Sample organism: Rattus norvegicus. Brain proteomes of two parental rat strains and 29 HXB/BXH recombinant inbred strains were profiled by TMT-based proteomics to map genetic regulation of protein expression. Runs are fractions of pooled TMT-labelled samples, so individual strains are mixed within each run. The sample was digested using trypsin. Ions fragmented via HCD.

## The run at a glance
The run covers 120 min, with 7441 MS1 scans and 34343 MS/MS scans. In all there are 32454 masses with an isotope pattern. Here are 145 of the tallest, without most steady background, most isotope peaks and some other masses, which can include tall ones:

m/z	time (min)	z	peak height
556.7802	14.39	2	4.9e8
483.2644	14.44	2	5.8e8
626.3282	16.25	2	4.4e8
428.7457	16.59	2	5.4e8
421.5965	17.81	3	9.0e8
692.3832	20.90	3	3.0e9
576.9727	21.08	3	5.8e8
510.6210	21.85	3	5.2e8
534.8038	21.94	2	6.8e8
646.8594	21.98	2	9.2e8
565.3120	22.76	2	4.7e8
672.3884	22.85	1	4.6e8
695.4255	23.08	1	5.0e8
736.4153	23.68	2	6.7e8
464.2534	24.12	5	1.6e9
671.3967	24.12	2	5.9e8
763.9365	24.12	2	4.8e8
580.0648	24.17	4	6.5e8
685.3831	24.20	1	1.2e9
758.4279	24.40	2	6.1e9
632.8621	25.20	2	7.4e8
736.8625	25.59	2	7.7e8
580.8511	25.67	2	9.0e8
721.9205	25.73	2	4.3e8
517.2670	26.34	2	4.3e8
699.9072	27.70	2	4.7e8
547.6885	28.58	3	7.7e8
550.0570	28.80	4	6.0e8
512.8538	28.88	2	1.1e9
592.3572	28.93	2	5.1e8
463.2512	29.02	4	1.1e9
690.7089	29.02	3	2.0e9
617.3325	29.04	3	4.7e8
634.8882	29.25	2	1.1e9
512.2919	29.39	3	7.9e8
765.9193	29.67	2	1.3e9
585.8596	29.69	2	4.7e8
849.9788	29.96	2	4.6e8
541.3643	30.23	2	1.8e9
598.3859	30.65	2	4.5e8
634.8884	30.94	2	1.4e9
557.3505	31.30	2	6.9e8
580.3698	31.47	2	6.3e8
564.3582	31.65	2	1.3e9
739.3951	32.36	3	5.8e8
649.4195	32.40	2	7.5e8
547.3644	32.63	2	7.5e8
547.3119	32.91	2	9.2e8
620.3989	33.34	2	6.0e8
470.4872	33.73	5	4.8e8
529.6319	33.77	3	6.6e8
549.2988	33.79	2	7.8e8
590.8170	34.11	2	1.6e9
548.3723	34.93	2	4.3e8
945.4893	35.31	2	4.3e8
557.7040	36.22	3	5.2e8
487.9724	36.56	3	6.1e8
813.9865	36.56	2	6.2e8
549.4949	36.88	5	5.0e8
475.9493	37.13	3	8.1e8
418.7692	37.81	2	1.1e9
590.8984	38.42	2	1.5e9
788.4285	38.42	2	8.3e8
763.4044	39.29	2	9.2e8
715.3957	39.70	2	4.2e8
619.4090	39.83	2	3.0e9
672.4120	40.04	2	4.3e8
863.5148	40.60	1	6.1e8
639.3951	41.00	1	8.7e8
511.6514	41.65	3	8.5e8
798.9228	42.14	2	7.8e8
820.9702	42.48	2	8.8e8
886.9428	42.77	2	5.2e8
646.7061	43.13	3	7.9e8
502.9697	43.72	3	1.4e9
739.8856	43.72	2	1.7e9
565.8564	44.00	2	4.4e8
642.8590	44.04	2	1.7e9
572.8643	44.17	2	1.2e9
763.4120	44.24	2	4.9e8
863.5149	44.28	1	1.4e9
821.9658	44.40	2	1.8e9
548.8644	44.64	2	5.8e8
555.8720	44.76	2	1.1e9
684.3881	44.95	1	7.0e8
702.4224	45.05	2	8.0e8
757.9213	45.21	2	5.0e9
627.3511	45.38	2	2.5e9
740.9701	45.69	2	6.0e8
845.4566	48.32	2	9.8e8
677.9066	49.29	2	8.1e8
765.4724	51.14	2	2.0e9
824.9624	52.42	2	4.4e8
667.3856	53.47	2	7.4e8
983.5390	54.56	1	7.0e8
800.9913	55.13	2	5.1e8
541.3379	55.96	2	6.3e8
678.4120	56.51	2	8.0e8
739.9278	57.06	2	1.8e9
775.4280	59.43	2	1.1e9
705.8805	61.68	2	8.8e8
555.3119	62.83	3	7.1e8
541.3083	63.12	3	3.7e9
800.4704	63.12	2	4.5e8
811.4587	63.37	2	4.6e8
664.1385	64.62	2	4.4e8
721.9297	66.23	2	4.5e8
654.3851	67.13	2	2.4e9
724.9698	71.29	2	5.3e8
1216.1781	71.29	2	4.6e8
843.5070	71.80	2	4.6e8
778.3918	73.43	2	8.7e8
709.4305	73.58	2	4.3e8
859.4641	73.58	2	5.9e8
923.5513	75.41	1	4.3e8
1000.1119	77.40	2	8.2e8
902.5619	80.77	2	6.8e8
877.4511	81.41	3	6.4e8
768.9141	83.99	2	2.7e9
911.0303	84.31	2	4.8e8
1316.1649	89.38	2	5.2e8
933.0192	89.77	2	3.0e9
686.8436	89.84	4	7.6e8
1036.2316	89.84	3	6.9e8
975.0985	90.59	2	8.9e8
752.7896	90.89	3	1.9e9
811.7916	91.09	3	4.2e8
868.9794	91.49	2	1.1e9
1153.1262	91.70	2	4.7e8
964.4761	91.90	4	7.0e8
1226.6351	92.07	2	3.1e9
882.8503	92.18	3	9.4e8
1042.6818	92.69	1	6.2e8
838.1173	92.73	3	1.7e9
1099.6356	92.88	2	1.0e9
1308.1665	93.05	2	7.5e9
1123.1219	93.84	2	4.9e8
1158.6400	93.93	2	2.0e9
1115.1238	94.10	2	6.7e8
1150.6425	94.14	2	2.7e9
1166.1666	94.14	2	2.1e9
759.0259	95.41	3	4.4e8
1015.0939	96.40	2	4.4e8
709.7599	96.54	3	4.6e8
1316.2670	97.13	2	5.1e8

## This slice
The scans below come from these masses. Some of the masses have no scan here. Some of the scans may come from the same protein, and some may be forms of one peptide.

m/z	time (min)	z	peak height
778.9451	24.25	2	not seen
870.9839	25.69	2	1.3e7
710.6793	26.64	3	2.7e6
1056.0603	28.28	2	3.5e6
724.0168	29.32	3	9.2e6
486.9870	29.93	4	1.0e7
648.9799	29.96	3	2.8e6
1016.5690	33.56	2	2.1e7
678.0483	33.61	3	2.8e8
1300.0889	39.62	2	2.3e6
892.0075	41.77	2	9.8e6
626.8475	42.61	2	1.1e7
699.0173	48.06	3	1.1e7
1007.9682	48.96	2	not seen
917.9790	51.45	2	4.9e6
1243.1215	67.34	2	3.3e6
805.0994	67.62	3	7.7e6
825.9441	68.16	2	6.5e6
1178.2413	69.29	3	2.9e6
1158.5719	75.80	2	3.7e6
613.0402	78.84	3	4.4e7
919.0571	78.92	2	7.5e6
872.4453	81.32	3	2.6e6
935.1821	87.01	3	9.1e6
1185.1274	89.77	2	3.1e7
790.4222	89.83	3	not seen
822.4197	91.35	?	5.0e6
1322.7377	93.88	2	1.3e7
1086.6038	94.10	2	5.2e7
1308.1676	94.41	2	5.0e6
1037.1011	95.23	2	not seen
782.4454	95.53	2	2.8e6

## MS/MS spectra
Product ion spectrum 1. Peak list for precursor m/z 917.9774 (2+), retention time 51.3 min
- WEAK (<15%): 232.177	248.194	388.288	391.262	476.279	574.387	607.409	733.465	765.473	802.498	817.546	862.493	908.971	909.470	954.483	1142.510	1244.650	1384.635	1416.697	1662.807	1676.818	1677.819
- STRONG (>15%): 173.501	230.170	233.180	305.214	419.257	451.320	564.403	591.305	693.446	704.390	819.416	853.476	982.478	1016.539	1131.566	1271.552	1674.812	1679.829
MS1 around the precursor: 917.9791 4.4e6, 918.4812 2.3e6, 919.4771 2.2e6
Fragment ions: y1 +K(tmtpro) at 451.320 | y2 +L at 564.403 | y3 +E at 693.446 | y4 +C(cam) at 853.476 | y5 +Y at 1016.539 | y6 +D at 1131.566 | y7 +I at 1244.650 | y9 +GD at 1416.697 | b1 +(tmtpro)-N at 419.257 | b2 +G at 476.279 | b3 +D at 591.305 | b4 +I at 704.390 | b5 +D at 819.416 | b6 +Y at 982.478 | b7 +C(cam) at 1142.510 | b8 +E at 1271.552 | b9 +L at 1384.635 | a1 at 391.262 | a6 at 954.483 | precursor-H2O++ at 908.971 | precursor-NH3++ at 909.470 | cleaved tag at 305.214
Possible identities: {"(tmtpro)-NGDIDYC(cam)ELK(tmtpro)": "firm"}
Source protein: Neurexin-3 (Nrxn3, Q07310)

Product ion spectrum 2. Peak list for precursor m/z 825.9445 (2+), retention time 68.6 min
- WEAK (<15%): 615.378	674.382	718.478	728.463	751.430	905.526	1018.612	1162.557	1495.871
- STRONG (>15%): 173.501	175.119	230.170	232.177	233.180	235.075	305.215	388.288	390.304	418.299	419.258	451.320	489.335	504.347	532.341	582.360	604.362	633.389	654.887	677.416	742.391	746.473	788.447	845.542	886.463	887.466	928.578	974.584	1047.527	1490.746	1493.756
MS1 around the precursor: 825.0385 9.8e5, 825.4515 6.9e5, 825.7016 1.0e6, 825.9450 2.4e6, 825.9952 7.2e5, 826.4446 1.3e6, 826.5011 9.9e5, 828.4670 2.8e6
Fragment ions: y1 +K(tmtpro) at 451.320 | y2 +M at 582.360 | y3 +C(cam) at 742.391 | y6 +FGT at 1047.527 | y7 +D at 1162.557 | b1 +(tmtpro)-L at 418.299 | b2 +A at 489.335 | b3 +D at 604.362 | b4 +F at 751.430 | a1 at 390.304 | cleaved tag at 305.215
Possible identities: {"(tmtpro)-LADFGTC(cam)MK(tmtpro)": "firm"}
Source protein: Rho-associated protein kinase 2 (Rock2, Q62868) (or a close relative)

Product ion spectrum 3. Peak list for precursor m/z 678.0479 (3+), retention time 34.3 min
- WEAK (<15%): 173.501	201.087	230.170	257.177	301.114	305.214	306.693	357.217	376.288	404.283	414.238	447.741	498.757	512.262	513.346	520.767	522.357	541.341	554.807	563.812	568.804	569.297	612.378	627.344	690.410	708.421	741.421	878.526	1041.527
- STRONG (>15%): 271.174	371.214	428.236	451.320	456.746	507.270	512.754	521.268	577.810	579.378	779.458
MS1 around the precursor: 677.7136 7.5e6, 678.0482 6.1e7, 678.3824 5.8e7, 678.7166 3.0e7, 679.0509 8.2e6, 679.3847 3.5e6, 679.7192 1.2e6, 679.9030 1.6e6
Fragment ions: y1 +K(tmtpro) at 451.320 | y2 +A at 522.357 | y3 +G at 579.378 | y4 +E at 708.421 | y5 +A at 779.458 | y6 +V at 878.526 | b1 +(tmtpro)-V at 404.283 | b2 +H at 541.341 | b2++ at 271.174 | b3 +A at 612.378 | b3++ at 306.693 | b4 +E at 741.421 | b4++ at 371.214 | b5++ +N at 428.236 | b6++ +G at 456.746 | b7 +E at 1041.527 | b7++ at 521.268 | b8++ +L at 577.810 | b9++ +V at 627.344 | y4-H2O at 690.410 | b6-H2O++ at 447.741 | b7-H2O++ at 512.262 | b7-NH3++ at 512.754 | b8-H2O++ at 568.804 | b8-NH3++ at 569.297 | a1 at 376.288 | a2 at 513.346 | int(AE) at 201.087 | int(ENG) at 301.114 | cleaved tag at 305.214
Possible identities: {"(tmtpro)-VHAENGELVAEGAK(tmtpro)": "firm"}
Source protein: Dihydropyrimidinase-related protein 5 (Dpysl5, Q9JHU0)

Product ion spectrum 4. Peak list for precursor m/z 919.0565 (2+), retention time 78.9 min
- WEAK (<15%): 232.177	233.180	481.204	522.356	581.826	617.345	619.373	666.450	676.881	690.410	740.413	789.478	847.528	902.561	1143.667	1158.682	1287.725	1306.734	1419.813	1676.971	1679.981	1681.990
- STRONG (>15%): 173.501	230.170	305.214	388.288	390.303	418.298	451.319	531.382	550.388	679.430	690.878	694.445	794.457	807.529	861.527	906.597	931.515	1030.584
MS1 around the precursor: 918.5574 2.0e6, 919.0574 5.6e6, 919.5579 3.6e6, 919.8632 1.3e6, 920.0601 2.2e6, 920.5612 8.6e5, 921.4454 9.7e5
Fragment ions: y1 +K(tmtpro) at 451.319 | y2 +V at 550.388 | y3 +E at 679.430 | y4 +D at 794.457 | y5 +H at 931.515 | y6 +V at 1030.584 | y7 +I at 1143.667 | y8 +Y at 1306.734 | y9 +I at 1419.813 | b1 +(tmtpro)-I at 418.298 | b2 +I at 531.382 | b3 +Y at 694.445 | b4 +I at 807.529 | b5 +V at 906.597 | b7 +HD at 1158.682 | b8 +E at 1287.725 | a1 at 390.303 | a3 at 666.450 | int(VHDE) at 481.204 | cleaved tag at 305.214
Possible identities: {"(tmtpro)-IIYIVHDEVK(tmtpro)": "firm"}
Source protein: Proteasome subunit alpha type-3 (Psma3, P18422)

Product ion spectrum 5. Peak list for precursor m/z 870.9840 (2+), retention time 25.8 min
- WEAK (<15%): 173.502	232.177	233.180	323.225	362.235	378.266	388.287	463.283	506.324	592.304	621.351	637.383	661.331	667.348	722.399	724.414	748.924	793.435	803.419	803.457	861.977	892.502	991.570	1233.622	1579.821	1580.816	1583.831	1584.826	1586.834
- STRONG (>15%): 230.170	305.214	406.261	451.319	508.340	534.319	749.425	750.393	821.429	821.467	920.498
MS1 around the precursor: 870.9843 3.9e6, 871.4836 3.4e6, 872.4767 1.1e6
Fragment ions: y1 +K(tmtpro) at 451.319 | y2 +G at 508.340 | y3 +E at 637.383 | y4 +S at 724.414 | y5 +P at 821.467 | y7 +AV at 991.570 | b1 +(tmtpro)-T at 406.261 | b2 +G at 463.283 | b3 +A at 534.319 | b4 +S at 621.351 | b5 +E at 750.393 | b6 +A at 821.429 | b7 +V at 920.498 | b10 +PSE at 1233.622 | y5-H2O at 803.457 | b6-H2O at 803.419 | a1 at 378.266 | a3 at 506.324 | a5 at 722.399 | a6 at 793.435 | a7 at 892.502 | precursor-H2O++ at 861.977 | cleaved tag at 305.214
Possible identities: {"(tmtpro)-TGASEAVPSEGK(tmtpro)": "firm"}
Source protein: Chromogranin-A (Chga, P10354)

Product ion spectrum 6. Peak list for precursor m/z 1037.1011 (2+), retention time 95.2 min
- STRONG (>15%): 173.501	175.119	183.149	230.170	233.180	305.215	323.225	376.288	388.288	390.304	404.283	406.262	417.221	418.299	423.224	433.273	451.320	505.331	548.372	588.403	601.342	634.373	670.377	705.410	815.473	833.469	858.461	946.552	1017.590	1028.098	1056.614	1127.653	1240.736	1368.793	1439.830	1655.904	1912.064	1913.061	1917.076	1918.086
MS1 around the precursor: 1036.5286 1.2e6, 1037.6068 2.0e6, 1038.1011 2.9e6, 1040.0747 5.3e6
Fragment ions: y1 +R at 175.119 | y4 +GNA at 417.221 | y6 +AL at 601.342 | y8 +TL at 815.473 | y10 +QL at 1056.614 | y11 +A at 1127.653 | y12 +L at 1240.736 | y13 +Q at 1368.793 | y14 +A at 1439.830 | y16 +SE at 1655.904 | b1 +(tmtpro)-L at 418.299 | b2 +S at 505.331 | b3 +E at 634.373 | b4 +A at 705.410 | b5 +Q at 833.469 | b6 +L at 946.552 | b7 +A at 1017.590 | a1 at 390.304 | precursor-H2O++ at 1028.098 | cleaved tag at 305.215
Possible identities: {"(tmtpro)-LSEAQLAQLTLALGNAR": "firm"}
Source protein: Sphingomyelin phosphodiesterase 4 (Smpd4, A0A8I6B4V4)

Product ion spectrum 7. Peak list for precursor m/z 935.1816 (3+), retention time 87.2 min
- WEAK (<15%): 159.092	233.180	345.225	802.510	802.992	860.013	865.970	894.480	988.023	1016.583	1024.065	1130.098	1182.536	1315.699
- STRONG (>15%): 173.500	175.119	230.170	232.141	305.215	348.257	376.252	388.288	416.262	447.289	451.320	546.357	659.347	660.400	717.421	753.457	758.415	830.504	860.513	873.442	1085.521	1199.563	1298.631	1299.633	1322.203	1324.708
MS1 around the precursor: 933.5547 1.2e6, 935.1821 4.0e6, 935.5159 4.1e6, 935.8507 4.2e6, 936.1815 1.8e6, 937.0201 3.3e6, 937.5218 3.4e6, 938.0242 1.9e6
Fragment ions: y1 +R at 175.119 | y2 +G at 232.141 | y3 +L at 345.225 | y4 +A at 416.262 | y7 +GGE at 659.347 | y8 +V at 758.415 | y9 +D at 873.442 | y11 +PD at 1085.521 | y12 +N at 1199.563 | y13 +V at 1298.631 | y14++ +K(tmtpro) at 865.970 | y15++ +G at 894.480 | b1 +(tmtpro)-A at 376.252 | b2 +A at 447.289 | b3 +V at 546.357 | b4 +N at 660.400 | b5 +G at 717.421 | b6 +L at 830.504 | b7 +W at 1016.583 | b9++ +GK(tmtpro) at 753.457 | b10++ +V at 802.992 | b11++ +N at 860.013 | y12-NH3 at 1182.536 | a1 at 348.257 | a6 at 802.510 | W immonium at 159.092 | cleaved tag at 305.215 | b11++ M+1 at 860.513 | y13 M+1 at 1299.633
Possible identities: {"(tmtpro)-AAVNGLWGK(tmtpro)VNPDDVGGEALGR": "firm"}
Source protein: Hemoglobin subunit beta-1 (Hbb, P02091) (or a close relative)

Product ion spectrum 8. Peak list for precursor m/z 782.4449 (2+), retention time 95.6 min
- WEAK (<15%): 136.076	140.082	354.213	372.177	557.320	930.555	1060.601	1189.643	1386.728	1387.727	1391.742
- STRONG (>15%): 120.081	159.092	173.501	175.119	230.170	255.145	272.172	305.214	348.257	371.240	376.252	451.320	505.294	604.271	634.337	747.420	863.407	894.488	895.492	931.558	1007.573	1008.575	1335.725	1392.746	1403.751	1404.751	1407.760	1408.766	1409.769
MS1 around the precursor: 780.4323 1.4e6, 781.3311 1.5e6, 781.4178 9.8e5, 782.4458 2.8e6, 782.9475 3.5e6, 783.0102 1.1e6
Fragment ions: y1 +R at 175.119 | y2 +P at 272.172 | y3 +V at 371.240 | y4 +W at 557.320 | y7 +LFL at 930.555 | b1 +(tmtpro)-A at 376.252 | b2 +E at 505.294 | b3 +E at 634.337 | b4 +L at 747.420 | b5 +F at 894.488 | b6 +L at 1007.573 | y2-NH3 at 255.145 | y3-NH3 at 354.213 | a1 at 348.257 | int(EEL) at 372.177 | F immonium at 120.081 | W immonium at 159.092 | cleaved tag at 305.214 | b5 M+1 at 895.492
Possible identities: {"(tmtpro)-AEELFLWVPR": "firm"}
Source protein: Actin-histidine N-methyltransferase (Setd3, G3V6U9)

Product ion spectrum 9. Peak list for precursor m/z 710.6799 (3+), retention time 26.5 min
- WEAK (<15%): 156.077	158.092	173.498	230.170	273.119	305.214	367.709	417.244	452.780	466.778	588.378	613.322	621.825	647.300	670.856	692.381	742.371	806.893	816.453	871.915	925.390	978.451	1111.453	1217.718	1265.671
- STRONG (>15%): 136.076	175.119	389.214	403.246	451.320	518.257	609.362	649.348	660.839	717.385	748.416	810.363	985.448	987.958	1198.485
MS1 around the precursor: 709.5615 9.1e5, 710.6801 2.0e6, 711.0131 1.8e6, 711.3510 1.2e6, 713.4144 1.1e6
Fragment ions: y1 +R at 175.119 | y3 +VD at 389.214 | y4 +E at 518.257 | y5 +E at 647.300 | y6 +Y at 810.363 | y7 +D at 925.390 | y9 +GE at 1111.453 | y10 +S at 1198.485 | b4++ at 367.709 | b5++ +V at 417.244 | b6++ +V at 466.778 | b10++ at 660.839 | b11++ +Y at 742.371 | b12++ +E at 806.893 | y1-NH3 at 158.092 | y2-NH3 at 273.119 | b4-NH3 at 717.385 | b5-NH3 at 816.453 | Y immonium at 136.076 | cleaved tag at 305.214
Possible identities: {"(tmtpro)-RSEGVVSGEDYEEVDR": "firm"}
Source protein: RING-type E3 ubiquitin transferase (Zfp598, D3ZR64)

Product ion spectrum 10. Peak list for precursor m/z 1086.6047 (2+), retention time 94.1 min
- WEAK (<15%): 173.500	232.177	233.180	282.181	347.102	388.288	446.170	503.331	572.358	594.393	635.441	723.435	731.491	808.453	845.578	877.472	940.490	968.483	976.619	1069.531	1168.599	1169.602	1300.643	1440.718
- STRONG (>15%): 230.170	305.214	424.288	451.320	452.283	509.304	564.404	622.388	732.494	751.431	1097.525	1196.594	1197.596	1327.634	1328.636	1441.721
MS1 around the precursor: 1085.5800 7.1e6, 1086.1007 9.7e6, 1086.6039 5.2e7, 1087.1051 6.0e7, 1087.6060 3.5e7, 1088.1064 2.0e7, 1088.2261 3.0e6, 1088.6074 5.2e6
Fragment ions: y1 +K(tmtpro) at 451.320 | y2 +L at 564.404 | y3 +A at 635.441 | y4 +P at 732.494 | y5 +I at 845.578 | y6 +M at 976.619 | b1 +(tmtpro)-F at 452.283 | b2 +G at 509.304 | b3 +L at 622.388 | b4 +E at 751.431 | b5 +G at 808.453 | b6 +C(cam) at 968.483 | b7 +E at 1097.525 | b8 +V at 1196.594 | b9 +M at 1327.634 | b10 +I at 1440.718 | a1 at 424.288 | a3 at 594.393 | a4 at 723.435 | a6 at 940.490 | a7 at 1069.531 | a8 at 1168.599 | int(IPA) at 282.181 | int(EGC(cam)) at 347.102 | int(GC(cam)EV) at 446.170 | cleaved tag at 305.214 | b8 M+1 at 1197.596 | b9 M+1 at 1328.636
Possible identities: {"(tmtpro)-FGLEGC(cam)EVMIPALK(tmtpro)": "firm"}
Source protein: 2-oxoglutarate dehydrogenase-like, mitochondrial (Ogdhl, D3ZQD3)

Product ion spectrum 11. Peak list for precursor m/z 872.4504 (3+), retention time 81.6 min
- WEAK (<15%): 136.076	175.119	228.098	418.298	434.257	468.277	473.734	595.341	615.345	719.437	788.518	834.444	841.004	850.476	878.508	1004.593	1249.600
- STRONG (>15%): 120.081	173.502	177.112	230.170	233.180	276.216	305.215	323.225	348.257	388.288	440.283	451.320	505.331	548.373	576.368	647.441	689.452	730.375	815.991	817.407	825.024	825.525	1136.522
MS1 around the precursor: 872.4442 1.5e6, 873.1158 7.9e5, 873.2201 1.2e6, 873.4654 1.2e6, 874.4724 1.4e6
Fragment ions: y1 +K(tmtpro) at 451.320 | y2 +P at 548.373 | y4 +GN at 719.437 | y5 +M at 850.476 | b1 +(tmtpro)-Y at 468.277 | b2 +F at 615.345 | b3 +D at 730.375 | b4 +S at 817.407 | b7 +FGD at 1136.522 | b8 +L at 1249.600 | a1 at 440.283 | F immonium at 120.081 | Y immonium at 136.076 | cleaved tag at 305.215
Possible identities: {"(tmtpro)-YFDSFGDLSSASAIMGNPK(tmtpro)": "firm"}
Source protein: Hemoglobin subunit beta-1 (Hbb, P02091) (or a close relative)

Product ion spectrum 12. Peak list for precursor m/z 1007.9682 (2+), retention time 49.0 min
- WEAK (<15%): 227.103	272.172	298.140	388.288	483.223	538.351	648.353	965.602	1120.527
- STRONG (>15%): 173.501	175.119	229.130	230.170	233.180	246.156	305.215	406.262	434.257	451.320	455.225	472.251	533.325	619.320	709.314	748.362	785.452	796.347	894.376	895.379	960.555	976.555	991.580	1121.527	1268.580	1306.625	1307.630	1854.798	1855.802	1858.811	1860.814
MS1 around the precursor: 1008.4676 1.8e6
Fragment ions: y1 +R at 175.119 | y2 +A at 246.156 | y4 +PE at 472.251 | y5 +F at 619.320 | y6 +E at 748.362 | y10 at 1120.527 | y12 +SV at 1306.625 | b1 +(tmtpro)-E at 434.257 | b3 +C(cam)D at 709.314 | b4 +S at 796.347 | y2-NH3 at 229.130 | y4-NH3 at 455.225 | a1 at 406.262 | int(PE) at 227.103 | int(PEA) at 298.140 | cleaved tag at 305.215
Possible identities: {"(tmtpro)-EC(cam)DSVSAVDEFPEAR": "firm"}
Source protein: ubiquitinyl hydrolase 1 (Otud4, A0ABK0LA32)

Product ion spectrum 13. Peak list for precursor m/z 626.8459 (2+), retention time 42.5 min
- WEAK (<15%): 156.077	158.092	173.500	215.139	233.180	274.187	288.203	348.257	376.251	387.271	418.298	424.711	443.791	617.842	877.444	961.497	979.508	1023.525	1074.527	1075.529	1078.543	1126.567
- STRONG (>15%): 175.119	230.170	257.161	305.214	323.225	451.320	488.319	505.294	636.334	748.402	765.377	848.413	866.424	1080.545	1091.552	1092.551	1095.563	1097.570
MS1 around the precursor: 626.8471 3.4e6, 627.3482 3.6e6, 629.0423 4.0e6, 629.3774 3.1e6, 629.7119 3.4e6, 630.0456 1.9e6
Fragment ions: y1 +R at 175.119 | y2 +V at 274.187 | y3 +L at 387.271 | y4 +T at 488.319 | y6 +ME at 748.402 | y7 +E at 877.444 | b1 +(tmtpro)-A at 376.251 | b2 +E at 505.294 | b3 +M at 636.334 | b4 +E at 765.377 | b5 +T at 866.424 | b6 +L at 979.508 | y1-NH3 at 158.092 | y2-NH3 at 257.161 | b5-H2O at 848.413 | b6-H2O at 961.497 | a1 at 348.257 | precursor-H2O++ at 617.842 | int(TL) at 215.139 | cleaved tag at 305.214
Possible identities: {"(tmtpro)-AEMETLVR": "firm"}
Source protein: Dihydropyrimidinase-related protein 5 (Dpysl5, Q9JHU0)

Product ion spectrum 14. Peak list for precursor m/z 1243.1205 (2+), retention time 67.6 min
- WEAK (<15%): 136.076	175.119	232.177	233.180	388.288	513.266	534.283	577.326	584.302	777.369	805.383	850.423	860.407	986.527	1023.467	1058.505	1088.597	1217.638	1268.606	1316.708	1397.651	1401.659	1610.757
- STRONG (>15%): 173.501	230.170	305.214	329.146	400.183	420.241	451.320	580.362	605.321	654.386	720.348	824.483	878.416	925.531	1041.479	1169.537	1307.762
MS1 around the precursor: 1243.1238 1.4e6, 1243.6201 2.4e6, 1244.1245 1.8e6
Fragment ions: y1 +K(tmtpro) at 451.320 | y2 +E at 580.362 | y4 +PF at 824.483 | y5 +T at 925.531 | y6 +Y at 1088.597 | y7 +E at 1217.638 | y8 +V at 1316.708 | b1 +(tmtpro)-D at 420.241 | b2 +N at 534.283 | b3 +A at 605.321 | b4 +D at 720.348 | b5 +G at 777.369 | b6 +T at 878.416 | b7 +Y at 1041.479 | b8 +Q at 1169.537 | b9 +V at 1268.606 | b10 +E at 1397.651 | b6-H2O at 860.407 | b7-H2O at 1023.467 | a3 at 577.326 | a6 at 850.423 | Y immonium at 136.076 | cleaved tag at 305.214
Possible identities: {"(tmtpro)-DNADGTYQVEYTPFEK(tmtpro)": "firm"}
Source protein: Filamin B (Flnb, A0A0G2JXT8)

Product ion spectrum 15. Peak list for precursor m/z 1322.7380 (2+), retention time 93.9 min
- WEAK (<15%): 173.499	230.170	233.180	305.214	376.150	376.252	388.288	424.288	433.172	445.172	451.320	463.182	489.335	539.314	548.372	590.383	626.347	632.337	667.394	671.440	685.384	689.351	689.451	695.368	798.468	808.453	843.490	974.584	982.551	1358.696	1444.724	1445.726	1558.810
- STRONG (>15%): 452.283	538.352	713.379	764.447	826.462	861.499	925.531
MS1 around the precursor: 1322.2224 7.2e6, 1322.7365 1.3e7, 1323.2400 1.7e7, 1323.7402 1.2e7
Fragment ions: y1 +K(tmtpro) at 451.320 | y2 +S at 538.352 | y3 +E at 667.394 | y4 +P at 764.447 | y5 +P at 861.499 | y6 +L at 974.584 | b1 +(tmtpro)-F at 452.283 | b2 +S at 539.314 | b3 +S at 626.347 | b4 +S at 713.379 | b5 +I at 826.462 | b6 +V at 925.531 | b7 +G at 982.551 | b11 at 1444.724 | y5-H2O at 843.490 | b4-H2O at 695.368 | b5-H2O at 808.453 | a1 at 424.288 | a4 at 685.384 | a5 at 798.468 | int(PYD) at 376.150 | int(GPYD) at 433.172 | int(PYDS) at 463.182 | int(PYDSII) at 689.351 | cleaved tag at 305.214 | b11 M+1 at 1445.726
Possible identities: {"(tmtpro)-FSSSIVGPYDSIILPPESK(tmtpro)": "firm"}
Source protein: Oxaloacetate tautomerase Fahd2a, mitochondrial (Fahd2a, B2RYW9)

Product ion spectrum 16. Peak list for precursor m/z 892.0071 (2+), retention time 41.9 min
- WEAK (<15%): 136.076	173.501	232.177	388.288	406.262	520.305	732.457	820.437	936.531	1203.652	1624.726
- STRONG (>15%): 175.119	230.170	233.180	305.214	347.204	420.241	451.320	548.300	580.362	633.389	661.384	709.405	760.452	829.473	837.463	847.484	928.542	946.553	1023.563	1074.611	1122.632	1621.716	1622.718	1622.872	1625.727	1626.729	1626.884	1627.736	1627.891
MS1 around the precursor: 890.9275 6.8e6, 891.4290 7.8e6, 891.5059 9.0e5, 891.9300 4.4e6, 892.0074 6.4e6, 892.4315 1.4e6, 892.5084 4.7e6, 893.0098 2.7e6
Fragment ions: y1 +K(tmtpro) at 451.320 | y2 +E at 580.362 | y3 +E at 709.405 | y4 +Q at 837.463 | y5 +V at 936.531 | y6 +S at 1023.563 | y7 +V at 1122.632 | b1 +(tmtpro)-D at 420.241 | b2 +Q at 548.300 | b3 +I at 661.384 | b4 +V at 760.452 | b5 +S at 847.484 | b6 +V at 946.553 | b7 +Q at 1074.611 | b8 +E at 1203.652 | y4-NH3 at 820.437 | b5-H2O at 829.473 | b6-H2O at 928.542 | a2 at 520.305 | a3 at 633.389 | a4 at 732.457 | cleaved tag at 305.214
Possible identities: {"(tmtpro)-DQIVSVQEEK(tmtpro)": "firm"}
Source protein: Shootin-1 (Shtn1, A0MZ67)

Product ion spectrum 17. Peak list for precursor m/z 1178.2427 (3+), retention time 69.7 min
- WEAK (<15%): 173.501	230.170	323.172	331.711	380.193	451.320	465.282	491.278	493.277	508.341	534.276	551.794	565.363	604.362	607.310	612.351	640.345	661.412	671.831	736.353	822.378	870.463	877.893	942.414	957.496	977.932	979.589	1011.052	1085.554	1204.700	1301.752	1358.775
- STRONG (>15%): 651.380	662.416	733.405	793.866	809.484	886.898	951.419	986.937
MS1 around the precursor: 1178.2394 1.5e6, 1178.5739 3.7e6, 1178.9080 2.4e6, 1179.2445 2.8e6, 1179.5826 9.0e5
Fragment ions: y1 +K(tmtpro) at 451.320 | y2 +G at 508.341 | y3 +G at 565.363 | y4 +P at 662.416 | y4++ at 331.711 | y5 +F at 809.484 | y7 +GL at 979.589 | y9 +PQ at 1204.700 | y10 +P at 1301.752 | y10++ at 651.380 | y11 +G at 1358.775 | b2 +(tmtpro)-GE at 491.278 | b3 +L at 604.362 | b4 +E at 733.405 | b5 +H at 870.463 | b6 +S at 957.496 | b7 +Q at 1085.554 | b8++ +Q at 607.310 | b9++ +E at 671.831 | b10++ +E at 736.353 | b11++ +D at 793.866 | b12++ +G at 822.378 | b13++ +E at 886.898 | b14++ +E at 951.419 | b15++ +A at 986.937 | b7-H2O++ at 534.276 | b13-H2O++ at 877.893 | b14-H2O++ at 942.414 | b15-H2O++ at 977.932 | int(PPQ) at 323.172 | int(LEH) at 380.193 | int(PPQGL) at 493.277 | int(PPQGLF) at 640.345
Possible identities: {"(tmtpro)-GELEHSQQEEDGEEAMAGPPQGLFPGGK(tmtpro)": "firm"}
Source protein: Chromogranin-A (Chga, P10354)

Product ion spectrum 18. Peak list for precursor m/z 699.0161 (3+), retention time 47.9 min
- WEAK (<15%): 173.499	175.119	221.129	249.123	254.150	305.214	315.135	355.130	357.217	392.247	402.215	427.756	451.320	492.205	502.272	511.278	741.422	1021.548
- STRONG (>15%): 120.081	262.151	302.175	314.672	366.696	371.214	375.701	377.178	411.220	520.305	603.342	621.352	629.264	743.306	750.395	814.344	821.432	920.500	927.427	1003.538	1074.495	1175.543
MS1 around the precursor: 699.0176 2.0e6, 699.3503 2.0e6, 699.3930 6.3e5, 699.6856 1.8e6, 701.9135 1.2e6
Fragment ions: y1 +R at 175.119 | y2 +S at 262.151 | y3 +D at 377.178 | y4 +D at 492.205 | y5 +H at 629.264 | y5++ at 315.135 | y6 +N at 743.306 | y7 +A at 814.344 | y8 +L at 927.427 | y9 +F at 1074.495 | y10 +T at 1175.543 | b1 +(tmtpro)-S at 392.247 | b2 +Q at 520.305 | b3 +T at 621.352 | b4 +E at 750.395 | b5 +A at 821.432 | b6 +V at 920.500 | b7 +T at 1021.548 | b3-H2O at 603.342 | b7-H2O at 1003.538 | int(TF-CO) at 221.129 | int(TF) at 249.123 | F immonium at 120.081 | cleaved tag at 305.214
Possible identities: {"(tmtpro)-SQTEAVTFLANHDDSR": "firm"}
Source protein: DNA polymerase delta interacting protein 2 (Poldip2, A0A8I6A984)

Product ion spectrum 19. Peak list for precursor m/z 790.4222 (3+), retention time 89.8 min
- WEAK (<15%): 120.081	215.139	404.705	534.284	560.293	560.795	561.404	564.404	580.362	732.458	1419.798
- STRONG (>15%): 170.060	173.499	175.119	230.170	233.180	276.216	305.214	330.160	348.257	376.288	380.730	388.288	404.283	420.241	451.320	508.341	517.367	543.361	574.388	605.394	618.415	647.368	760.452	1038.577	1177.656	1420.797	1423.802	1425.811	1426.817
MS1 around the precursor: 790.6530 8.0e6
Fragment ions: y1 +K(tmtpro) at 451.320 | y2 +E at 580.362 | b1 +(tmtpro)-D at 420.241 | b3 +LN at 647.368 | b4 +L at 760.452 | a4 at 732.458 | cleaved tag at 305.214
Possible identities: {"(tmtpro)-DLNLC(cam)QAELEADLEK(tmtpro)": "good"}
Source protein: Sorbin and SH3 domain containing 1 (Sorbs1, A0ABK0LDC1)

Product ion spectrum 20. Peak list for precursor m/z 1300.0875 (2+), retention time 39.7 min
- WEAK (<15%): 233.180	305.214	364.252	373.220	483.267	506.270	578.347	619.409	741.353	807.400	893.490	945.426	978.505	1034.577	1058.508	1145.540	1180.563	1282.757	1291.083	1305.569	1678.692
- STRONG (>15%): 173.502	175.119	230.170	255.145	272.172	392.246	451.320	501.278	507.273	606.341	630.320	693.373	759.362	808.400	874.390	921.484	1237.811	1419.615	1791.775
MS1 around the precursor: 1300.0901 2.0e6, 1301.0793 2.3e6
Fragment ions: y1 +R at 175.119 | y2 +P at 272.172 | y3 +T at 373.220 | y4 +Q at 501.278 | y5 +E at 630.320 | y6 +E at 759.362 | y7 +D at 874.390 | y8 +A at 945.426 | y9 +L at 1058.508 | y10 +S at 1145.540 | y11 +C(cam) at 1305.569 | y12 +N at 1419.615 | y15 +GSD at 1678.692 | y16 +I at 1791.775 | b1 +(tmtpro)-S at 392.246 | b2 +D at 507.273 | b3 +V at 606.341 | b4 +S at 693.373 | b5 +D at 808.400 | b6 +I at 921.484 | b7 +G at 978.505 | b9 +SD at 1180.563 | y2-NH3 at 255.145 | y4-H2O at 483.267 | y6-H2O at 741.353 | a1 at 364.252 | a3 at 578.347 | a6 at 893.490 | precursor-H2O++ at 1291.083 | cleaved tag at 305.214
Possible identities: {"(tmtpro)-SDVSDIGSDNC(cam)SLADEEQTPR": "firm"}
Source protein: ARFGEF family member 3 (Arfgef3, A0A8I5ZMK5)

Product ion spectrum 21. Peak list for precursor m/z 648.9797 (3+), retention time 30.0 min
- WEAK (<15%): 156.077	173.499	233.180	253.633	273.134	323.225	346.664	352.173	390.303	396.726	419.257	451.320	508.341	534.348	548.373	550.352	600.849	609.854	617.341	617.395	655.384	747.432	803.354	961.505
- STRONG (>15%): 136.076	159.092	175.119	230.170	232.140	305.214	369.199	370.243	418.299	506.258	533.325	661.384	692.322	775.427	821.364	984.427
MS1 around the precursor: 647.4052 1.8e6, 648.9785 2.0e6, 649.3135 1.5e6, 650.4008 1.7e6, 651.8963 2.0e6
Fragment ions: y1 +R at 175.119 | y2 +G at 232.140 | y3 +H at 369.199 | y4 +H at 506.258 | y4++ at 253.633 | y6 +GE at 692.322 | y6++ at 346.664 | y7 +E at 821.364 | y8 +Y at 984.427 | b1 +(tmtpro)-I at 418.299 | b2 +D at 533.325 | b3 +Q at 661.384 | b4 +N at 775.427 | b5 +W at 961.505 | y3-NH3 at 352.173 | y7-H2O at 803.354 | a1 at 390.303 | a4 at 747.432 | Y immonium at 136.076 | W immonium at 159.092 | cleaved tag at 305.214
Possible identities: {"(tmtpro)-IDQNWYEGEHHGR": "firm"}
Source protein: Sorbin and SH3 domain containing 1 (Sorbs1, A0ABK0LDC1)

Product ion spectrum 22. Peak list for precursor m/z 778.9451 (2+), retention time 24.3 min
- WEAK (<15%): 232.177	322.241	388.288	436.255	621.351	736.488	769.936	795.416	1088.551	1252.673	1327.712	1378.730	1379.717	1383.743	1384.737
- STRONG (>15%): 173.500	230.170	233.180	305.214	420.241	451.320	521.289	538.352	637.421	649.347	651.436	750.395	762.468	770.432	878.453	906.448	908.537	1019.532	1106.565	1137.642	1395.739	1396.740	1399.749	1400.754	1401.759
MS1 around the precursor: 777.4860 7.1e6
Fragment ions: y1 +K(tmtpro) at 451.320 | y2 +S at 538.352 | y3 +L at 651.436 | y5 +EQ at 908.537 | y7 +TQ at 1137.642 | b1 +(tmtpro)-D at 420.241 | b2 +T at 521.289 | b3 +Q at 649.347 | b5 +EQ at 906.448 | b6 +L at 1019.532 | b7 +S at 1106.565 | y4-NH3 at 762.468 | b7-H2O at 1088.551 | a3 at 621.351 | a5 at 878.453 | precursor-H2O++ at 769.936 | precursor-NH3++ at 770.432 | cleaved tag at 305.214
Possible identities: {"(tmtpro)-DTQEQLSK(tmtpro)": "firm"}
Source protein: Rho-associated protein kinase 2 (Rock2, Q62868)

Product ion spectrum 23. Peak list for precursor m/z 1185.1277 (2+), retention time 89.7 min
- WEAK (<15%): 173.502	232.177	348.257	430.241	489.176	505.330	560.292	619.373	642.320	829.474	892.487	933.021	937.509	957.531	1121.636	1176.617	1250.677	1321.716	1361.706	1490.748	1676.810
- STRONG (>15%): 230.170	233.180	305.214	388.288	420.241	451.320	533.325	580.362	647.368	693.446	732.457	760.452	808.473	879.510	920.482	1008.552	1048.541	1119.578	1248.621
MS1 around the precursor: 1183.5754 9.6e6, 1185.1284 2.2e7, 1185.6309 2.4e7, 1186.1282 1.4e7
The same neutral mass as scan 19, in a different charge state and at about the same time. The peaks in common include that scan's b1, b3, b4, y1 and y2.
Fragment ions: y1 +K(tmtpro) at 451.320 | y2 +E at 580.362 | y3 +L at 693.446 | y4 +D at 808.473 | y5 +A at 879.510 | y6 +E at 1008.552 | y7 +L at 1121.636 | y8 +E at 1250.677 | y9 +A at 1321.716 | b1 +(tmtpro)-D at 420.241 | b2 +L at 533.325 | b3 +N at 647.368 | b4 +L at 760.452 | b5 +C(cam) at 920.482 | b6 +Q at 1048.541 | b7 +A at 1119.578 | b8 +E at 1248.621 | b9 +L at 1361.706 | b10 +E at 1490.748 | b12 +AD at 1676.810 | a2 at 505.330 | a3 at 619.373 | a4 at 732.457 | a5 at 892.487 | precursor-NH3++ at 1176.617 | int(C(cam)QAE) at 489.176 | cleaved tag at 305.214
Possible identities: {"(tmtpro)-DLNLC(cam)QAELEADLEK(tmtpro)": "firm"}
Source protein: Sorbin and SH3 domain containing 1 (Sorbs1, A0ABK0LDC1)

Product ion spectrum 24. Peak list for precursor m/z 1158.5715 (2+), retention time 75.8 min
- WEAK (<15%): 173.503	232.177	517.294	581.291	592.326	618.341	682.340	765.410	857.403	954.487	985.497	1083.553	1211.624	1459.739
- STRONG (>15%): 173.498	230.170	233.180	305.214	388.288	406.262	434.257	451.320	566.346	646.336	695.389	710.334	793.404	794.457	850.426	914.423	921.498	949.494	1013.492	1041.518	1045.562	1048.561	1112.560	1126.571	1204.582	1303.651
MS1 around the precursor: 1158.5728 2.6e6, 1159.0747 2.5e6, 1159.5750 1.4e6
Fragment ions: y1 +K(tmtpro) at 451.320 | y2 +D at 566.346 | y3 +E at 695.389 | y4 +V at 794.457 | y5 +C(cam) at 954.487 | y6 +S at 1041.518 | y7 +Y at 1204.582 | y8 +V at 1303.651 | y10 +GV at 1459.739 | b1 +(tmtpro)-E at 434.257 | b2 +M(ox) at 581.291 | b3 +E at 710.334 | b4 +F at 857.403 | b5 +G at 914.423 | b6 +V at 1013.492 | b7 +V at 1112.560 | b2-CH4SO at 517.294 | b3-CH4SO at 646.336 | b4-CH4SO at 793.404 | b5-CH4SO at 850.426 | b6-CH4SO at 949.494 | b7-CH4SO at 1048.561 | b8-CH4SO at 1211.624 | a1 at 406.262 | a3 at 682.340 | a6 at 985.497 | precursor-CH4SO++ at 1126.571 | cleaved tag at 305.214
Possible identities: {"(tmtpro)-EM(ox)EFGVVYSC(cam)VEDK(tmtpro)": "firm"}
Source protein: Inositol monophosphatase 1 (Impa1, P97697)

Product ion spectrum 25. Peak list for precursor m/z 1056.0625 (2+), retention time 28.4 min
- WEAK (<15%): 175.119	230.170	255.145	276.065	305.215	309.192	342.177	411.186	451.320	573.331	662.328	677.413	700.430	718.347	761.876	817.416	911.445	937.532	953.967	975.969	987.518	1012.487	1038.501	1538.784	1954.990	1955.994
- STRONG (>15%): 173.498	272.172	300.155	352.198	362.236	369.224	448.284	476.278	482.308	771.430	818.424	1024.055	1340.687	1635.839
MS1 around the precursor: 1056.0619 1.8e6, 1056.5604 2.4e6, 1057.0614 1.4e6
Fragment ions: y1 +R at 175.119 | y7 at 718.347 | y8 +V at 817.416 | y10 +AV at 987.518 | y14 at 1340.687 | y16 +PT at 1538.784 | y17 +P at 1635.839 | y17++ at 818.424 | b1 +(tmtpro)-G at 362.236 | b2 +N at 476.278 | b3 +P at 573.331 | b5 +PT at 771.430 | y3-NH3 at 342.177 | a2 at 448.284 | cleaved tag at 305.215
Possible identities: {"(tmtpro)-GNPPTPGAQAVVGSSQPSR": "good"}
Source protein: RING-type E3 ubiquitin transferase (Zfp598, D3ZR64)

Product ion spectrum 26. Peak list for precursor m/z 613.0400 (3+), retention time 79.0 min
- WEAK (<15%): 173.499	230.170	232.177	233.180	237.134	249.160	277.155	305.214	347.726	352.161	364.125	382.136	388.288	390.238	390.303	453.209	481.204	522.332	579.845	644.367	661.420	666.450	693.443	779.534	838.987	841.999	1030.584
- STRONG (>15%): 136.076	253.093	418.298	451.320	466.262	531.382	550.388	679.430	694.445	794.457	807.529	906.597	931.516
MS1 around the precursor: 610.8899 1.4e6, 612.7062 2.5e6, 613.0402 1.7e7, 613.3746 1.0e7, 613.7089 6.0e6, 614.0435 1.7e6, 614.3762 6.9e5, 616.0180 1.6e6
The same neutral mass as scan 4, in a different charge state and at about the same time. Recurring here: that scan's b4, b5, y1, y2, y3, y4, y5 and y6.
Fragment ions: y1 +K(tmtpro) at 451.320 | y2 +V at 550.388 | y3 +E at 679.430 | y4 +D at 794.457 | y5 +H at 931.516 | y5++ at 466.262 | y6 +V at 1030.584 | b1 +(tmtpro)-I at 418.298 | b2 +I at 531.382 | b3 +Y at 694.445 | b4 +I at 807.529 | b5 +V at 906.597 | b6++ +H at 522.332 | b7++ +D at 579.845 | b8++ +E at 644.367 | y3-H2O at 661.420 | a1 at 390.303 | a3 at 666.450 | a4 at 779.534 | int(VH) at 237.134 | int(IY-CO) at 249.160 | int(HD) at 253.093 | int(IY) at 277.155 | int(VHD) at 352.161 | int(HDE-H2O) at 364.125 | int(HDE) at 382.136 | int(IYI) at 390.238 | int(VHDE) at 481.204 | Y immonium at 136.076 | cleaved tag at 305.214
Possible identities: {"(tmtpro)-IIYIVHDEVK(tmtpro)": "firm"}
Source protein: Proteasome subunit alpha type-3 (Psma3, P18422)

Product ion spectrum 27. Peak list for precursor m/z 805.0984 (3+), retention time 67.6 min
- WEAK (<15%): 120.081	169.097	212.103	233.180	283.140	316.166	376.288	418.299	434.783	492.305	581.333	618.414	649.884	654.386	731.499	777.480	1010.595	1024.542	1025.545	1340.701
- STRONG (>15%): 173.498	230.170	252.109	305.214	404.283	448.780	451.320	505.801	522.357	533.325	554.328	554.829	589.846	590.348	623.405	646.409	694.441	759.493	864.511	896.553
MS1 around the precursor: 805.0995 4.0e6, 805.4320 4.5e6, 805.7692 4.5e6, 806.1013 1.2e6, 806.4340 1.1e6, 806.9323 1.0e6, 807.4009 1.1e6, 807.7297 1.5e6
Fragment ions: y1 +K(tmtpro) at 451.320 | y2 +A at 522.357 | y3 +T at 623.405 | y4 +A at 694.441 | b1 +(tmtpro)-V at 404.283 | b2 +E at 533.325 | b3 +L at 646.409 | b4 +L at 759.493 | b5 +H at 896.553 | b5++ at 448.780 | b6 +N at 1010.595 | b6++ at 505.801 | b7++ +P at 554.328 | b8++ +A at 589.846 | y5-CH4SO at 777.480 | y6-CH4SO at 864.511 | y7-CH4SO at 1024.542 | b8-NH3++ at 581.333 | a1 at 376.288 | a3 at 618.414 | a4 at 731.499 | int(PA) at 169.097 | int(NP) at 212.103 | int(HN) at 252.109 | int(NPA) at 283.140 | int(PAF) at 316.166 | F immonium at 120.081 | cleaved tag at 305.214 | b7++ M+1 at 554.829 | b8++ M+1 at 590.348 | y7-CH4SO M+1 at 1025.545
Possible identities: {"(tmtpro)-VELLHNPAFC(cam)SM(ox)ATAK(tmtpro)": "firm"}
Source protein: Complement C3 (C3, P01026)

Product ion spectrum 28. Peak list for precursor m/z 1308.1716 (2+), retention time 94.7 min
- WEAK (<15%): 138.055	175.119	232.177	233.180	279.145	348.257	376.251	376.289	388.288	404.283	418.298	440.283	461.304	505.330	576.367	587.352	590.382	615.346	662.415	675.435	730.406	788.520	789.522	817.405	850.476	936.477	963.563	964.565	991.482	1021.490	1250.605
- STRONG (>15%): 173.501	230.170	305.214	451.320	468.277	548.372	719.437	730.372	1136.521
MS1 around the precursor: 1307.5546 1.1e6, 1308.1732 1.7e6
Same neutral mass as scan 11, at another charge, but 13 min later. Recurring here: scan 11's b2, b3, b4, b7, y1, y2, y4 and y5.
Fragment ions: y1 +K(tmtpro) at 451.320 | y2 +P at 548.372 | y3 +N at 662.415 | y4 +G at 719.437 | y5 +M at 850.476 | y6 +I at 963.563 | b1 +(tmtpro)-Y at 468.277 | b2 +F at 615.346 | b3 +D at 730.372 | b4 +S at 817.405 | b6 +FG at 1021.490 | b7 +D at 1136.521 | a1 at 440.283 | a2 at 587.352 | cleaved tag at 305.214 | y6 M+1 at 964.565
Possible identities: {"(tmtpro)-YFDSFGDLSSASAIMGNPK(tmtpro)": "firm"}
Source protein: Hemoglobin subunit beta-1 (Hbb, P02091) (or a close relative)

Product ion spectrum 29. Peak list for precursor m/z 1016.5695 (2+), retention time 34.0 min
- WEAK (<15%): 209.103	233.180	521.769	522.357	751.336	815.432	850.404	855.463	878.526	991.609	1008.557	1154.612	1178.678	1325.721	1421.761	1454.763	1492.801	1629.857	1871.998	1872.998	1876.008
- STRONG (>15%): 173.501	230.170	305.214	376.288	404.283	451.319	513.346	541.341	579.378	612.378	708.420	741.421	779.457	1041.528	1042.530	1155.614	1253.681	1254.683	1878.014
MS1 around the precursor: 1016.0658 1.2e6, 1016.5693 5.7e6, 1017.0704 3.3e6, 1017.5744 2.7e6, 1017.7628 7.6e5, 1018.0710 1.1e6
Same neutral mass as scan 3, at another charge and at about the same time. Recurring here: that scan's b4, b7, y1, y2, y3, y4, y5 and y6.
Fragment ions: y1 +K(tmtpro) at 451.319 | y2 +A at 522.357 | y3 +G at 579.378 | y4 +E at 708.420 | y5 +A at 779.457 | y6 +V at 878.526 | y7 +L at 991.609 | b1 +(tmtpro)-V at 404.283 | b2 +H at 541.341 | b3 +A at 612.378 | b4 +E at 741.421 | b5 +N at 855.463 | b7 +GE at 1041.528 | b8 +L at 1154.612 | b9 +V at 1253.681 | a1 at 376.288 | a2 at 513.346 | int(HA) at 209.103 | cleaved tag at 305.214 | b7 M+1 at 1042.530 | b9 M+1 at 1254.683
Possible identities: {"(tmtpro)-VHAENGELVAEGAK(tmtpro)": "firm"}
Source protein: Dihydropyrimidinase-related protein 5 (Dpysl5, Q9JHU0)

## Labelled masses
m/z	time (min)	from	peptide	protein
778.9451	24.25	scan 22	(tmtpro)-DTQEQLSK(tmtpro)	Rock2
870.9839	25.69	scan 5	(tmtpro)-TGASEAVPSEGK(tmtpro)	Chga
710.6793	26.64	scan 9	(tmtpro)-RSEGVVSGEDYEEVDR	Zfp598
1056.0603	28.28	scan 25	(tmtpro)-GNPPTPGAQAVVGSSQPSR	Zfp598
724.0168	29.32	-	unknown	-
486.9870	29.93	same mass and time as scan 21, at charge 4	(tmtpro)-IDQNWYEGEHHGR	Sorbs1
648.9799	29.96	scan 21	(tmtpro)-IDQNWYEGEHHGR	Sorbs1
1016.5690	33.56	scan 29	(tmtpro)-VHAENGELVAEGAK(tmtpro)	Dpysl5
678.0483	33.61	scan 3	(tmtpro)-VHAENGELVAEGAK(tmtpro)	Dpysl5
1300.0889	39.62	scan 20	(tmtpro)-SDVSDIGSDNC(cam)SLADEEQTPR	Arfgef3
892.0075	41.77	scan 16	(tmtpro)-DQIVSVQEEK(tmtpro)	Shtn1
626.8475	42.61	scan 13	(tmtpro)-AEMETLVR	Dpysl5
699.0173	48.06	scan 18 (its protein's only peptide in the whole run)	(tmtpro)-SQTEAVTFLANHDDSR	Poldip2 (rests on one peptide)
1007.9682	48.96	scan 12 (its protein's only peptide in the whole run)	(tmtpro)-EC(cam)DSVSAVDEFPEAR	Otud4 (rests on one peptide)
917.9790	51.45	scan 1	(tmtpro)-NGDIDYC(cam)ELK(tmtpro)	Nrxn3
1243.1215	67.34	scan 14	(tmtpro)-DNADGTYQVEYTPFEK(tmtpro)	Flnb
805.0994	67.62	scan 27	(tmtpro)-VELLHNPAFC(cam)SM(ox)ATAK(tmtpro)	C3
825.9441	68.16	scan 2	(tmtpro)-LADFGTC(cam)MK(tmtpro)	Rock2 (or a close relative)
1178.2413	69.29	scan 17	(tmtpro)-GELEHSQQEEDGEEAMAGPPQGLFPGGK(tmtpro)	Chga
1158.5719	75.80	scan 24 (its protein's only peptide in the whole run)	(tmtpro)-EM(ox)EFGVVYSC(cam)VEDK(tmtpro)	Impa1 (rests on one peptide)
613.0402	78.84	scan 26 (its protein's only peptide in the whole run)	(tmtpro)-IIYIVHDEVK(tmtpro)	Psma3 (rests on one peptide)
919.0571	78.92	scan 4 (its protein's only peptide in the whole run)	(tmtpro)-IIYIVHDEVK(tmtpro)	Psma3 (rests on one peptide)
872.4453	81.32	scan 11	(tmtpro)-YFDSFGDLSSASAIMGNPK(tmtpro)	Hbb (or a close relative)
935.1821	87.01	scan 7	(tmtpro)-AAVNGLWGK(tmtpro)VNPDDVGGEALGR	Hbb (or a close relative)
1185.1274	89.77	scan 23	(tmtpro)-DLNLC(cam)QAELEADLEK(tmtpro)	Sorbs1
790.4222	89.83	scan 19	(tmtpro)-DLNLC(cam)QAELEADLEK(tmtpro)	Sorbs1
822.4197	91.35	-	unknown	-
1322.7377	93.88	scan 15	(tmtpro)-FSSSIVGPYDSIILPPESK(tmtpro)	Fahd2a
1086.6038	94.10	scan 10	(tmtpro)-FGLEGC(cam)EVMIPALK(tmtpro)	Ogdhl
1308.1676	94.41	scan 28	(tmtpro)-YFDSFGDLSSASAIMGNPK(tmtpro)	Hbb (or a close relative)
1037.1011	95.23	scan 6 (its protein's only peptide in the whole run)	(tmtpro)-LSEAQLAQLTLALGNAR	Smpd4 (rests on one peptide)
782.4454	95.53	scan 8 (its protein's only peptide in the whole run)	(tmtpro)-AEELFLWVPR	Setd3 (rests on one peptide)

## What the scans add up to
- Scans 2 and 22: 2 peptides of Rho-associated protein kinase 2 (Rock2, Q62868). These scans cover residues 230-238 and 998-1005 of its 1388 residues. 1 of the peptides could also come from a close relative.
- Scans 3, 13 and 29: 2 peptides of Dihydropyrimidinase-related protein 5 (Dpysl5, Q9JHU0). These scans cover residues 143-150 and 190-203 of its 564 residues.
- Scans 5 and 17: 2 peptides of Chromogranin-A (Chga, P10354). These scans cover residues 295-334 of its 466 residues.
- Scans 7, 11 and 28: 2 peptides of Hemoglobin subunit beta-1 (Hbb, P02091). These scans cover residues 10-31 and 42-60 of its 147 residues.
- Scans 9 and 25: 2 peptides of RING-type E3 ubiquitin transferase (Zfp598, D3ZR64). These scans cover residues 293-308 and 508-526 of its 905 residues.
- Scans 19, 21 and 23: 2 peptides of Sorbin and SH3 domain containing 1 (Sorbs1, A0ABK0LDC1). These scans cover residues 436-450 and 1144-1156 of its 1623 residues.